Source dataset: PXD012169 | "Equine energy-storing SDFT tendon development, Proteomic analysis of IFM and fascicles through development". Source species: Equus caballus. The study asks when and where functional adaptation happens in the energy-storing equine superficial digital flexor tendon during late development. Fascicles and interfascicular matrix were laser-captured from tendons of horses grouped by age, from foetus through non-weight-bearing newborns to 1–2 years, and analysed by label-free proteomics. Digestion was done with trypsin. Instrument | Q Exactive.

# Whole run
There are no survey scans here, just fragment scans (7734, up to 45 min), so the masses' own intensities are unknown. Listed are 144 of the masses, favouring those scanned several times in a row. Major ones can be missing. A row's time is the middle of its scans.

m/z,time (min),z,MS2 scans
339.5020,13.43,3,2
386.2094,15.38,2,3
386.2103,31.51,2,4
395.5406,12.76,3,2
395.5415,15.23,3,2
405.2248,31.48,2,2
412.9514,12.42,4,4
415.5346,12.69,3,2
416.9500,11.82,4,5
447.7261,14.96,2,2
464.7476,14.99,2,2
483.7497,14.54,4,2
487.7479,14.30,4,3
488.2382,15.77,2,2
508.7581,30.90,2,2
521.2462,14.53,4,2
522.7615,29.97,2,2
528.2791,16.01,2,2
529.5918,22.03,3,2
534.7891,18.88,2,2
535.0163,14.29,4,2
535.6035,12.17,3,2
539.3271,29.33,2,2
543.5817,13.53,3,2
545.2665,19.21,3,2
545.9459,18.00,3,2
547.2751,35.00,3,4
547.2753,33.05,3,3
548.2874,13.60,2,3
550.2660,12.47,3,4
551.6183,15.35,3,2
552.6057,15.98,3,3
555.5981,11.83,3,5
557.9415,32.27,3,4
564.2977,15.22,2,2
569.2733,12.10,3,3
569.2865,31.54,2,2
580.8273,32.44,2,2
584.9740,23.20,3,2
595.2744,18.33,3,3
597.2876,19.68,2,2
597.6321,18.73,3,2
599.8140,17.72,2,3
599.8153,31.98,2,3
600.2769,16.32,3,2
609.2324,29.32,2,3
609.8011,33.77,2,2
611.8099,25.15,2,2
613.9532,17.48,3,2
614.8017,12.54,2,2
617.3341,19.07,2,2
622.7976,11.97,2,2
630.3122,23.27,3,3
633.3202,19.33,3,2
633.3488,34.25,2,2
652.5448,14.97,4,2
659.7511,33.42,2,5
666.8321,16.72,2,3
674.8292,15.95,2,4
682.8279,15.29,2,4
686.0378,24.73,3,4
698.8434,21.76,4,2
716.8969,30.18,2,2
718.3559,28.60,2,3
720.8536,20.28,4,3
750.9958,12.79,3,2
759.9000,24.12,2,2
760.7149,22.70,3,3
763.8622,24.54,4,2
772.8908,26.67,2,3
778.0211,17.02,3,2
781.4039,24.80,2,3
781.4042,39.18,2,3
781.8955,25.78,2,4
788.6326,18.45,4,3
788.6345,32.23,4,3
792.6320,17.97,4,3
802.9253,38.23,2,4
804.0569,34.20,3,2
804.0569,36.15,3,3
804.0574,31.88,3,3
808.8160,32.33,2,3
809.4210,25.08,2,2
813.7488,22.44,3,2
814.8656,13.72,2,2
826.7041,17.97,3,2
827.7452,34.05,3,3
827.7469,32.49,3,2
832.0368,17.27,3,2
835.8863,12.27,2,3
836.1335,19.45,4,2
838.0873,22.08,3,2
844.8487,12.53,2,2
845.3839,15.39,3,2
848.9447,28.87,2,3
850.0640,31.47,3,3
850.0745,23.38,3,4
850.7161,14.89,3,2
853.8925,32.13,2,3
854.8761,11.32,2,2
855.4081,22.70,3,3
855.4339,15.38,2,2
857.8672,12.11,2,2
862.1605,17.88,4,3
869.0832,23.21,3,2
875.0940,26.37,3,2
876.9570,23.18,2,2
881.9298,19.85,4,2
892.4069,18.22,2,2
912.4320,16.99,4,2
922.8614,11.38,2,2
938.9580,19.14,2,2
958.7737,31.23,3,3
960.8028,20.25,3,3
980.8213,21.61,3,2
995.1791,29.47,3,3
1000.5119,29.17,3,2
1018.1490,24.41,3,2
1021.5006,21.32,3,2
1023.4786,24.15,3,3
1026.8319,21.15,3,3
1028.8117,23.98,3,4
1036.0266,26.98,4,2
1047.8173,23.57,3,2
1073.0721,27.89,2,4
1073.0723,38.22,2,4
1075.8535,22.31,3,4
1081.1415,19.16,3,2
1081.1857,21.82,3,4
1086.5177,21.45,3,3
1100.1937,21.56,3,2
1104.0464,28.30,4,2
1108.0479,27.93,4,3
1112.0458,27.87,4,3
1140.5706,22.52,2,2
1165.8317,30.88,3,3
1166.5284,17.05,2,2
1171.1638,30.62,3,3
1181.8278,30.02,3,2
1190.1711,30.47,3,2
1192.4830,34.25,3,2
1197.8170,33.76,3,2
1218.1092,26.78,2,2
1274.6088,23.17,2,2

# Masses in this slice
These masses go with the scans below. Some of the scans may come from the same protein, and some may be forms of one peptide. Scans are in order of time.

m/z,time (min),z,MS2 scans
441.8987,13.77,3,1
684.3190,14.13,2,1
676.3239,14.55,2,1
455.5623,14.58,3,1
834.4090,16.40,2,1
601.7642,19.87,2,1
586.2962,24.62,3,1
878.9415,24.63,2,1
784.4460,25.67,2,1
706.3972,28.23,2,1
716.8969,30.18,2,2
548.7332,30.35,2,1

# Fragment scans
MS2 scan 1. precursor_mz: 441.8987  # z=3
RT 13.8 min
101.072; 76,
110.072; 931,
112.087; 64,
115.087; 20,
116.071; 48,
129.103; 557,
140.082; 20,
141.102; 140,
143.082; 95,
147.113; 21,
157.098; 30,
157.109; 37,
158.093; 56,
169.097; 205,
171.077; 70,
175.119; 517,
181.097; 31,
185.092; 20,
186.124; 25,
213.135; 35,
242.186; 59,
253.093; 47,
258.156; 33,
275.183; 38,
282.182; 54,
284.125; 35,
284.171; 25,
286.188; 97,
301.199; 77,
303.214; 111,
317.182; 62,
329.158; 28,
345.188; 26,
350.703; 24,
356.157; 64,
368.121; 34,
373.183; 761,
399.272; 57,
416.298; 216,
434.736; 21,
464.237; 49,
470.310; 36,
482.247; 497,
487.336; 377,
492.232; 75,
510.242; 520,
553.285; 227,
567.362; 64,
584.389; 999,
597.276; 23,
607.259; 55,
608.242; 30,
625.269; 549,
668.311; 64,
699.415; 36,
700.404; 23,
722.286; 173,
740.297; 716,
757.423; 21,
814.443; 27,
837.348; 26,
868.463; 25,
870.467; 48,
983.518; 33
Identified fragments: 175.119: y1, 303.214: y2, 416.298: y3, 487.336: y4, 584.389: y5, 699.415: y6, 814.443: y7, 258.156: b2, 373.183: b3, 510.242: b4, 625.269: b5, 740.297: b6, 837.348: b7, 157.109: y1-18, 158.093: y1-17, 286.188: y2-17, 399.272: y3-17, 470.310: y4-17, 567.362: y5-17, 356.157: b3-17, 492.232: b4-18, 607.259: b5-18, 608.242: b5-17, 722.286: b6-18, 345.188: a3, 482.247: a4, 597.276: a5, 141.102: PA-28 internal, 169.097: PA internal, 242.186: LK internal, 253.093: DH internal, 282.182: PAL internal, 284.125: DPA internal, 368.121: DHD internal, 110.072: immonium H, 112.087: immonium R-17
Rank 1: RTDHDDPALKR (almost certain)

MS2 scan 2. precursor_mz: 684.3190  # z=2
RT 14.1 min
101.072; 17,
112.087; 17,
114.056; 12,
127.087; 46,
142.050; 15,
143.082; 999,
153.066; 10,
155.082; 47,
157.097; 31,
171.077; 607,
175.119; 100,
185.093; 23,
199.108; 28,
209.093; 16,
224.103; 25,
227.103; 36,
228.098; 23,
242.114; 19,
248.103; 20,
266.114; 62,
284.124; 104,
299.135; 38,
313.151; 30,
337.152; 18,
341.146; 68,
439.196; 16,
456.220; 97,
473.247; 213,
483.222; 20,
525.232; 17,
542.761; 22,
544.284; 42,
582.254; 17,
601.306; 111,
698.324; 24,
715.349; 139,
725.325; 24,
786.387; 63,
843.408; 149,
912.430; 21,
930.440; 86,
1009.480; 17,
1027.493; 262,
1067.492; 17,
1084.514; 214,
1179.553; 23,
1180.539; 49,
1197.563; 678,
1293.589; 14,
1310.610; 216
Identified fragments: 175.119: y1, 473.247: y4, 544.284: y5, 601.306: y6, 715.349: y7, 786.387: y8, 843.408: y9, 930.440: y10, 1027.493: y11, 1084.514: y12, 542.761: y12^2, 1197.563: y13, 1310.610: y14, 171.077: b2, 284.124: b3, 341.146: b4, 525.232: b6, 582.254: b7, 456.220: y4-17, 698.324: y7-17, 912.430: y10-18, 1009.480: y11-18, 1067.492: y12-17, 1179.553: y13-18, 1180.539: y13-17, 1293.589: y14-17, 153.066: b2-18, 266.114: b3-18, 143.082: a2, 313.151: a4, 127.087: GP-28 internal, 155.082: GP internal, 157.097: PS-28 internal, 185.093: PS internal, 199.108: P[+15.9949]P[+15.9949]-28 internal, 224.103: GPS-18 internal, 227.103: P[+15.9949]P[+15.9949] internal, 242.114: GPS internal, 299.135: P[+15.9949]GQ internal, 483.222: P[+15.9949]GPSGA internal, 101.072: immonium Q, 112.087: immonium R-17
Rank 1: GP[+15.9949]P[+15.9949]GPSGANGAP[+15.9949]GQR (more likely than not)

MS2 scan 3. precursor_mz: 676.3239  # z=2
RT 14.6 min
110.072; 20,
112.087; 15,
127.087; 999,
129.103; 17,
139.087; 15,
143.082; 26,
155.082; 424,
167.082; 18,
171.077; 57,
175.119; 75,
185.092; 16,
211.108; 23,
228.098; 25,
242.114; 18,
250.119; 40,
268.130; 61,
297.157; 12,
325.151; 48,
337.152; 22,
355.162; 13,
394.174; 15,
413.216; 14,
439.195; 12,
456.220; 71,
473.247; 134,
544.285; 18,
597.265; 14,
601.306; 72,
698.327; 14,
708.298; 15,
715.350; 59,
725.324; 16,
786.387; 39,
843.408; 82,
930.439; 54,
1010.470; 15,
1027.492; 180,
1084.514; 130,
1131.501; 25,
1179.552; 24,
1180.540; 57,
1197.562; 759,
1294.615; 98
Identified fragments: 175.119: y1, 473.247: y4, 544.285: y5, 601.306: y6, 715.350: y7, 786.387: y8, 843.408: y9, 930.439: y10, 1027.492: y11, 1084.514: y12, 1197.562: y13, 1294.615: y14, 155.082: b2, 268.130: b3, 325.151: b4, 456.220: y4-17, 698.327: y7-17, 1010.470: y11-17, 1179.552: y13-18, 1180.540: y13-17, 250.119: b3-18, 127.087: a2, 297.157: a4, 143.082: P[+15.9949]G-28 internal, 167.082: PS-18 internal, 171.077: P[+15.9949]G internal, 185.092: PS internal, 211.108: PP[+15.9949] internal, 242.114: GPS internal, 355.162: P[+15.9949]GPS internal, 112.087: immonium R-17
Rank 1: GPP[+15.9949]GPSGANGAP[+15.9949]GQR (more likely than not)

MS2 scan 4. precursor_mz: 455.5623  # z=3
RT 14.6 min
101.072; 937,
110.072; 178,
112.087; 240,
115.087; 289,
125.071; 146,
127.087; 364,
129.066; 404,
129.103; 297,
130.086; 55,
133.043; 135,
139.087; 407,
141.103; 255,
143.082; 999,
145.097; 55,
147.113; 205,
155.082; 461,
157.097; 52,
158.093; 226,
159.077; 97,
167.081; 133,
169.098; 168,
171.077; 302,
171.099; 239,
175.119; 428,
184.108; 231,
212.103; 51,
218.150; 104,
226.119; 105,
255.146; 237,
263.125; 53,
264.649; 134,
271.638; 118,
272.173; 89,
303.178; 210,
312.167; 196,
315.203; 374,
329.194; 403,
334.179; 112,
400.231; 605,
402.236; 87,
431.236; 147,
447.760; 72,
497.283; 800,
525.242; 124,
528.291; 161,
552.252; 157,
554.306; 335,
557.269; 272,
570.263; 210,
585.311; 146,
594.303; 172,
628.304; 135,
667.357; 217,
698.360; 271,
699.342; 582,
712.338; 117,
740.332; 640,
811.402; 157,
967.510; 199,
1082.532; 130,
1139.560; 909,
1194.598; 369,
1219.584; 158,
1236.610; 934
Identified fragments: 175.119: y1, 272.173: y2, 329.194: y3, 400.231: y4, 497.283: y5, 554.306: y6, 667.357: y7, 334.179: y7^2, 811.402: y9, 967.510: y10, 1082.532: y11, 1139.560: y12, 1236.610: y13, 129.066: b2, 226.119: b3, 158.093: y1-17, 255.146: y2-17, 312.167: y3-17, 1219.584: y13-17, 101.072: a2, 127.087: PG-28 internal, 141.103: AP-28 internal, 143.082: P[+15.9949]G-28 internal, 155.082: PG internal, 169.098: AP internal, 171.077: P[+15.9949]G internal, 570.263: PGDRGS internal, 112.087: immonium R-17
Rank 1: GAPGDRGSP[+15.9949]GPAGPR (highly likely)

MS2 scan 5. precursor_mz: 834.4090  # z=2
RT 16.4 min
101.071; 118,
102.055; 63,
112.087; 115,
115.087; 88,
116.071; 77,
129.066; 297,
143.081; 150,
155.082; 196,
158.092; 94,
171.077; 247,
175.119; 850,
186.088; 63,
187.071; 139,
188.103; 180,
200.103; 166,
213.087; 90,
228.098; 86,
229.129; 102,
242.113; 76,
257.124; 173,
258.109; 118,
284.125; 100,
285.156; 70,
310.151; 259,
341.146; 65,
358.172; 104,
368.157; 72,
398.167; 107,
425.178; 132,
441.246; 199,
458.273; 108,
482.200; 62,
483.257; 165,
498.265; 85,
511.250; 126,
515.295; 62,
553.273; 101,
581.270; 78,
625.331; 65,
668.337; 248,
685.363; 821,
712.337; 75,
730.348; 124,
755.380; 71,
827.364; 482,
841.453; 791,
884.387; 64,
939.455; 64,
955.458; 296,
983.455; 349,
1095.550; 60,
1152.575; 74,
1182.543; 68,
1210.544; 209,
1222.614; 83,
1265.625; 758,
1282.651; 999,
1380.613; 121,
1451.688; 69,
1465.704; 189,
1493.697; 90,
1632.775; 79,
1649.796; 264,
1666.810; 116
Identified fragments: 175.119: y1, 458.273: y4, 515.295: y5, 685.363: y7, 841.453: y9, 1282.651: y13, 129.066: b2, 200.103: b3, 257.124: b4, 712.337: b8, 827.364: b9, 884.387: b10, 983.455: b11, 1210.544: b14, 1380.613: b16, 1493.697: b17, 158.092: y1-17, 441.246: y4-17, 498.265: y5-17, 668.337: y7-17, 939.455: y10-17, 1095.550: y11-17, 1152.575: y12-17, 1265.625: y13-17, 1451.688: y15-17, 368.157: b5-18, 101.071: a2, 229.129: a4, 955.458: a11, 1182.543: a14, 1465.704: a17, 115.087: AA-28 internal, 143.081: AA internal, 171.077: P[+15.9949]G internal, 187.071: GE internal, 228.098: P[+15.9949]GG internal, 258.109: AGE internal, 341.146: P[+15.9949]GGP[+15.9949] internal, 398.167: P[+15.9949]GGP[+15.9949]G internal, 511.250: P[+15.9949]GGP[+15.9949]GI internal, 102.055: immonium E, 112.087: immonium R-17
Rank 1: GAAGEP[+15.9949]GRDGVP[+15.9949]GGP[+15.9949]GIR (more likely than not)

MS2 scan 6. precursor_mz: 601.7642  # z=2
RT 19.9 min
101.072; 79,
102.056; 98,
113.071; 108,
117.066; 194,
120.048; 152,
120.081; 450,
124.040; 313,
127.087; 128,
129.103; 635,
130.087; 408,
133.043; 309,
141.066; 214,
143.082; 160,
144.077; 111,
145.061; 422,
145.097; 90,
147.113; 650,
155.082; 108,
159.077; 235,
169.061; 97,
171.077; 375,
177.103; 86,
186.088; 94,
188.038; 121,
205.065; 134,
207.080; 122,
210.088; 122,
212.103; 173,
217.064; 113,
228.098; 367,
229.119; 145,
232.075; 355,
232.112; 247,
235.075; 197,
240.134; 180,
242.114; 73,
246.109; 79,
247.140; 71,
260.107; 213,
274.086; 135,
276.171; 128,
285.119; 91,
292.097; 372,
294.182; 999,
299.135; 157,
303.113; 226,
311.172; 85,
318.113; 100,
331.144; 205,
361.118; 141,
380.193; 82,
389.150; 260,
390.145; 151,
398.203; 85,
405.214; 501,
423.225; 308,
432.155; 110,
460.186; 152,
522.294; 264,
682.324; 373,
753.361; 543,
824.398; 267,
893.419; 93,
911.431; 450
Identified fragments: 147.113: y1, 294.182: y2, 423.225: y3, 522.294: y4, 682.324: y5, 753.361: y6, 824.398: y7, 911.431: y8, 145.061: b2, 292.097: b3, 129.103: y1-18, 130.087: y1-17, 276.171: y2-18, 405.214: y3-18, 893.419: y8-18, 228.098: b3-64, 274.086: b3-18, 361.118: b4-18, 432.155: b5-18, 117.066: a2, 141.066: SA-18 internal, 143.082: AA internal, 159.077: SA internal, 205.065: GM[+15.9949] internal, 207.080: M[+15.9949]S-28 internal, 217.064: M[+15.9949]S-18 internal, 229.119: VE internal, 232.075: AC[+57.0215] internal, 232.112: C[+57.0215]V-28 internal, 235.075: M[+15.9949]S internal, 260.107: C[+57.0215]V internal, 303.113: AAC[+57.0215] internal, 331.144: AC[+57.0215]V internal, 389.150: C[+57.0215]VE internal, 390.145: SAAC[+57.0215] internal, 460.186: AC[+57.0215]VE internal, 102.056: immonium E, 120.081: immonium F, 133.043: immonium C(cam)
Rank 1: SGM[+15.9949]SAAC[+57.0215]VEFK (almost certain)

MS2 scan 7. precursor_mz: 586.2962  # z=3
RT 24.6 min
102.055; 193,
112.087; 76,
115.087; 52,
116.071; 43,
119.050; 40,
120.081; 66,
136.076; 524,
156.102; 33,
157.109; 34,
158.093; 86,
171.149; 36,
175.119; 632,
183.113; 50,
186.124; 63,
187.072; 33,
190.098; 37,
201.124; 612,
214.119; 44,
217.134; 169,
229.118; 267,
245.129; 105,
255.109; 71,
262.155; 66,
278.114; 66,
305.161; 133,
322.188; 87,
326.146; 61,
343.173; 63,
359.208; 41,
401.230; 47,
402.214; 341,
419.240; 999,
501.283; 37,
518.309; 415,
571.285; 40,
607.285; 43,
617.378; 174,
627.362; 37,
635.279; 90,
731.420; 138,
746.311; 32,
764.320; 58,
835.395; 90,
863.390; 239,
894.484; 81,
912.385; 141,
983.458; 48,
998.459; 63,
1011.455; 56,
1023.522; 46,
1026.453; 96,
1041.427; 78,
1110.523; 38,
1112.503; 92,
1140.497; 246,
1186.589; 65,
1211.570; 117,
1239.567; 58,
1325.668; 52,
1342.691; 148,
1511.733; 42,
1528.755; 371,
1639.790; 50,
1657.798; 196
Identified fragments: 175.119: y1, 322.188: y2, 419.240: y3, 518.309: y4, 617.378: y5, 731.420: y6, 894.484: y7, 1023.522: y8, 1186.589: y9, 1342.691: y10, 1528.755: y12, 1657.798: y13, 229.118: b2, 571.285: b5, 863.390: b7, 1026.453: b8, 1140.497: b9, 1239.567: b10, 157.109: y1-18, 158.093: y1-17, 305.161: y2-17, 401.230: y3-18, 402.214: y3-17, 501.283: y4-17, 1325.668: y10-17, 1511.733: y12-17, 1639.790: y13-18, 201.124: a2, 835.395: a7, 998.459: a8, 1112.503: a9, 1211.570: a10, 186.124: NV-28 internal, 187.072: AD internal, 214.119: NV internal, 217.134: PF-28 internal, 245.129: PF internal, 278.114: YN internal, 343.173: ADR internal, 102.055: immonium E, 112.087: immonium R-17, 120.081: immonium F, 136.076: immonium Y
Rank 1: VEADRYEYNVVPFR (almost certain)

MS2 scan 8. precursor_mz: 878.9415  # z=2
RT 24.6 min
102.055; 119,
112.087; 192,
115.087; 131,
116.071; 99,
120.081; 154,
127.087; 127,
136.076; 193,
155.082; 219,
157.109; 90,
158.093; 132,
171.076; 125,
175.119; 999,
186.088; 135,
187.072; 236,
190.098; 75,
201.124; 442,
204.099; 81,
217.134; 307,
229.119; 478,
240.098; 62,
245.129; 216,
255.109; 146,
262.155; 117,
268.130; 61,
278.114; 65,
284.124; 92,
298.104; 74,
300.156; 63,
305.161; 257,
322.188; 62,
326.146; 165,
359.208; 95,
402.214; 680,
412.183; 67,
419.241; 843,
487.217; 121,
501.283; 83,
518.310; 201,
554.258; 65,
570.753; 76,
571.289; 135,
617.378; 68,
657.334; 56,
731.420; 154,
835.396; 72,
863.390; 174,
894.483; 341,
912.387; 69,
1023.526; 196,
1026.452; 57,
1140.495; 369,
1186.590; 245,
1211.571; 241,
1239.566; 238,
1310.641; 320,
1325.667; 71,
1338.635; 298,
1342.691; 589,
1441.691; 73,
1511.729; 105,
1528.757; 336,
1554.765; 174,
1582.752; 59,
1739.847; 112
The same neutral mass as scan 7, in a different charge state and at about the same time. Shared peaks include that scan's y4, y5, y6, y7, y8, y9, y10 and y12.
Identified fragments: 175.119: y1, 322.188: y2, 419.241: y3, 518.310: y4, 617.378: y5, 731.420: y6, 894.483: y7, 1023.526: y8, 1186.590: y9, 1342.691: y10, 1528.757: y12, 229.119: b2, 300.156: b3, 571.289: b5, 863.390: b7, 1026.452: b8, 1140.495: b9, 570.753: b9^2, 1239.566: b10, 1338.635: b11, 1582.752: b13, 157.109: y1-18, 158.093: y1-17, 305.161: y2-17, 402.214: y3-17, 501.283: y4-17, 1325.667: y10-17, 1511.729: y12-17, 554.258: b5-17, 201.124: a2, 835.396: a7, 1211.571: a10, 1310.641: a11, 1554.765: a13, 187.072: AD internal, 217.134: PF-28 internal, 245.129: PF internal, 278.114: YN internal, 102.055: immonium E, 112.087: immonium R-17, 120.081: immonium F, 136.076: immonium Y
Rank 1: VEADRYEYNVVPFR (almost certain)

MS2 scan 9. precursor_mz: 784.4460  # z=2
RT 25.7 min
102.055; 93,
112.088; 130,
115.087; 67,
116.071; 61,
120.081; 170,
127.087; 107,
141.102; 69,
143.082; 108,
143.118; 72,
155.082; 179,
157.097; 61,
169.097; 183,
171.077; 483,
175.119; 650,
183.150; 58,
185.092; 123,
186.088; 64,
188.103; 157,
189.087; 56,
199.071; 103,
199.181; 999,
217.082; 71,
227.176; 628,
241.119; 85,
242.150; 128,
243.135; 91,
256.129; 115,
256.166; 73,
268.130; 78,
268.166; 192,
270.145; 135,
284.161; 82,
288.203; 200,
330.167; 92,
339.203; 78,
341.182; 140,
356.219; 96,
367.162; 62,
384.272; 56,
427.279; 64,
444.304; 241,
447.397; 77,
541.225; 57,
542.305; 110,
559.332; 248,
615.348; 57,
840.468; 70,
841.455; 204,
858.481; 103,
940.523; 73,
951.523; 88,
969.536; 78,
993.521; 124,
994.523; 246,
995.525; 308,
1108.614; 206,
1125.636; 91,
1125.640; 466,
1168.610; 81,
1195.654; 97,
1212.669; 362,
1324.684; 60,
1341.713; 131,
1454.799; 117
Identified fragments: 175.119: y1, 444.304: y3, 559.332: y4, 858.481: y7, 1125.636: y10, 1212.669: y11, 1341.713: y12, 1454.799: y13, 227.176: b2, 356.219: b3, 427.279: y3-17, 542.305: y4-17, 840.468: y7-18, 841.455: y7-17, 940.523: y8-17, 1108.614: y10-17, 1195.654: y11-17, 1324.684: y12-17, 199.181: a2, 141.102: PA-28 internal, 157.097: SP-28 internal, 169.097: PA internal, 185.092: SP internal, 189.087: ES-28 internal, 199.071: ES-18 internal, 217.082: ES internal, 242.150: AVA internal, 243.135: LE internal, 256.129: SPA internal, 268.166: PAV internal, 330.167: LES internal, 339.203: PAVA internal, 102.055: immonium E, 112.088: immonium R-17
Rank 1: LLESPAVALDDIRR (almost certain)

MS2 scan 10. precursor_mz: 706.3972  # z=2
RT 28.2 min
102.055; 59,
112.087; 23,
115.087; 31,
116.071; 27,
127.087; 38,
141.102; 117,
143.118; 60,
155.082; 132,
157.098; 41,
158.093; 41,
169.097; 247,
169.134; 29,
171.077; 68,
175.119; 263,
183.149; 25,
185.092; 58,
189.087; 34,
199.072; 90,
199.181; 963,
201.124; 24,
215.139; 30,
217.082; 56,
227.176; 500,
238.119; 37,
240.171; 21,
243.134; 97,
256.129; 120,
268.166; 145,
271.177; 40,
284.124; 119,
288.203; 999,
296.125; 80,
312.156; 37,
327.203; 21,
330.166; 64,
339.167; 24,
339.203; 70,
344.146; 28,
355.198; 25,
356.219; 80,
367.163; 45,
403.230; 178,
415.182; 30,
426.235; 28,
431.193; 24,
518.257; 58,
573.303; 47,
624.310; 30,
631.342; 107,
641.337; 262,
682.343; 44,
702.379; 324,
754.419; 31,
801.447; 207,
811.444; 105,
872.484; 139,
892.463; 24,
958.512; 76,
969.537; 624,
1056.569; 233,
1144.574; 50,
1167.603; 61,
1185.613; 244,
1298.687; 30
Against scan 9, the neutral mass is about 156.10 Da lighter. The peaks in common include that scan's b2, b3 and y1. Moved by the same mass: that scan's y3 to 288.203 (y2 here), y4 to 403.230 (y3 here), y7 to 702.379 (y6 here), y10 to 969.537 (y9 here), y11 to 1056.569 (y10 here).
Identified fragments: 175.119: y1, 288.203: y2, 403.230: y3, 518.257: y4, 631.342: y5, 702.379: y6, 801.447: y7, 872.484: y8, 969.537: y9, 1056.569: y10, 1185.613: y11, 1298.687: y12, 227.176: b2, 356.219: b3, 158.093: y1-17, 271.177: y2-17, 1167.603: y11-18, 641.337: y12-17^2, 199.181: a2, 141.102: PA-28 internal, 157.098: SP-28 internal, 169.097: PA internal, 185.092: SP internal, 189.087: ES-28 internal, 199.072: ES-18 internal, 215.139: LE-28 internal, 217.082: ES internal, 238.119: SPA-18 internal, 243.134: LE internal, 256.129: SPA internal, 268.166: PAV internal, 312.156: LES-18 internal, 330.166: LES internal, 339.203: PAVA internal, 344.146: LDD internal, 355.198: SPAV internal, 415.182: ALDD internal, 102.055: immonium E, 112.087: immonium R-17
Rank 1: LLESPAVALDDIR (almost certain)

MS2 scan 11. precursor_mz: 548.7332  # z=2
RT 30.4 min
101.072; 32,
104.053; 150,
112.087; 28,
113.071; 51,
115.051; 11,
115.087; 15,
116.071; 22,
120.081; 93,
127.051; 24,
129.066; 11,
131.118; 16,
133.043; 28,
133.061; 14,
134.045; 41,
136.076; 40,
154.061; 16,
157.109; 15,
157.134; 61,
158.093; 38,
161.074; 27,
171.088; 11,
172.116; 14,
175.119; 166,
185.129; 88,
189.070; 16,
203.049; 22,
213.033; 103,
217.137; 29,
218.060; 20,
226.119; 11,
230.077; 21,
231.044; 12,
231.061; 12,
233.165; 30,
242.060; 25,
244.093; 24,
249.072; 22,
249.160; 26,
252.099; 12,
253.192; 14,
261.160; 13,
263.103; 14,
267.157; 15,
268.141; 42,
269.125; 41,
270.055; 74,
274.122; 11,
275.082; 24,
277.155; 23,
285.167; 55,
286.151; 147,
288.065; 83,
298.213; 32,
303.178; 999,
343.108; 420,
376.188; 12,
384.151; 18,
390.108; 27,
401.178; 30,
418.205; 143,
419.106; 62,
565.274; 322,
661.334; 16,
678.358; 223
Identified fragments: 175.119: y1, 303.178: y2, 418.205: y3, 565.274: y4, 678.358: y5, 231.044: b2, 288.065: b3, 419.106: b4, 157.109: y1-18, 158.093: y1-17, 285.167: y2-18, 286.151: y2-17, 401.178: y3-17, 661.334: y5-17, 213.033: b2-18, 270.055: b3-18, 203.049: a2, 161.074: GM-28 internal, 189.070: GM internal, 233.165: LF-28 internal, 244.093: DQ internal, 261.160: LF internal, 263.103: FD internal, 376.188: LFD internal, 101.072: immonium Q, 104.053: immonium M, 112.087: immonium R-17, 120.081: immonium F
Rank 1: C[+39.9949]SGMLFDQR (more likely than not)

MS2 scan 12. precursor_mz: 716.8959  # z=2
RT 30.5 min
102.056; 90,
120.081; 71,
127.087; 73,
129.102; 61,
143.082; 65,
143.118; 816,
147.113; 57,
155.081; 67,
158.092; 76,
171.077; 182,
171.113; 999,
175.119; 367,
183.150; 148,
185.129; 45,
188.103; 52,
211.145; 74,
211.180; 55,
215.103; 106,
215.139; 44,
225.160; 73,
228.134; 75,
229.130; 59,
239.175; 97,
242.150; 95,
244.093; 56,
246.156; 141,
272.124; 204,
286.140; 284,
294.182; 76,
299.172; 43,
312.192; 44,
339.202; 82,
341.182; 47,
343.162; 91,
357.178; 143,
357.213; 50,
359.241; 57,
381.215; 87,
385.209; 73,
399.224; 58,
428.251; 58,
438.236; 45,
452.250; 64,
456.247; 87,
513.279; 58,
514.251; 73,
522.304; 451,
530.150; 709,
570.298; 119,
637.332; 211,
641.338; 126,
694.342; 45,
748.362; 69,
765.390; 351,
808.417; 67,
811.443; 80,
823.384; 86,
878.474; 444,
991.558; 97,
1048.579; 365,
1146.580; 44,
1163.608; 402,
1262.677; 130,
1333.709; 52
Identified fragments: 175.119: y1, 246.156: y2, 359.241: y3, 522.304: y4, 637.332: y5, 765.390: y6, 878.474: y7, 991.558: y8, 1048.579: y9, 1163.608: y10, 1262.677: y11, 1333.709: y12, 171.113: b2, 385.209: b4, 158.092: y1-17, 229.130: y2-17, 748.362: y6-17, 1146.580: y10-17, 143.118: a2, 357.213: a4, 185.129: LA internal, 215.103: VN[+0.9840] internal, 242.150: LQ internal, 244.093: QD internal, 272.124: VN[+0.9840]G internal, 286.140: AVN[+0.9840] internal, 343.162: AVN[+0.9840]G internal, 357.178: LQD internal, 399.224: N[+0.9840]GLL internal
Rank 1: VAVN[+0.9840]GLLQDYLAR (almost certain)

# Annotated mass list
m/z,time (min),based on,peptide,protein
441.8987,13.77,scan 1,RTDHDDPALKR,CILP2
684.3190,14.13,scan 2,GP[+15.9949]P[+15.9949]GPSGANGAP[+15.9949]GQR (uncertain),"COL3A1, if the peptide is right"
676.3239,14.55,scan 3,GPP[+15.9949]GPSGANGAP[+15.9949]GQR (uncertain),"COL3A1, if the peptide is right"
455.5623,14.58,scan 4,GAPGDRGSP[+15.9949]GPAGPR,COL3A1
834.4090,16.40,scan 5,GAAGEP[+15.9949]GRDGVP[+15.9949]GGP[+15.9949]GIR (uncertain),"COL3A1, if the peptide is right"
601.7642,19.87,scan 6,SGM[+15.9949]SAAC[+57.0215]VEFK,CILP2
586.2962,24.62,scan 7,VEADRYEYNVVPFR,CILP2
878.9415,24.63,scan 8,VEADRYEYNVVPFR,CILP2
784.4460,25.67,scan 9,LLESPAVALDDIRR,CILP2
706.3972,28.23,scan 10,LLESPAVALDDIR,CILP2
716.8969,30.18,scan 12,VAVN[+0.9840]GLLQDYLAR,CILP2
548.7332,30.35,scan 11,C[+39.9949]SGMLFDQR (uncertain),"CILP2, if the peptide is right"

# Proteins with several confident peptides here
- Scans 1, 6, 7, 8, 9, 10 and 12: 6 peptides of Cartilage intermediate layer protein 2 (CILP2, F7CCP9). These scans cover residues 847-857, 903-916, 985-995, 1022-1034 and 1119-1132 of its 1157 residues. Scan 11 may belong here too.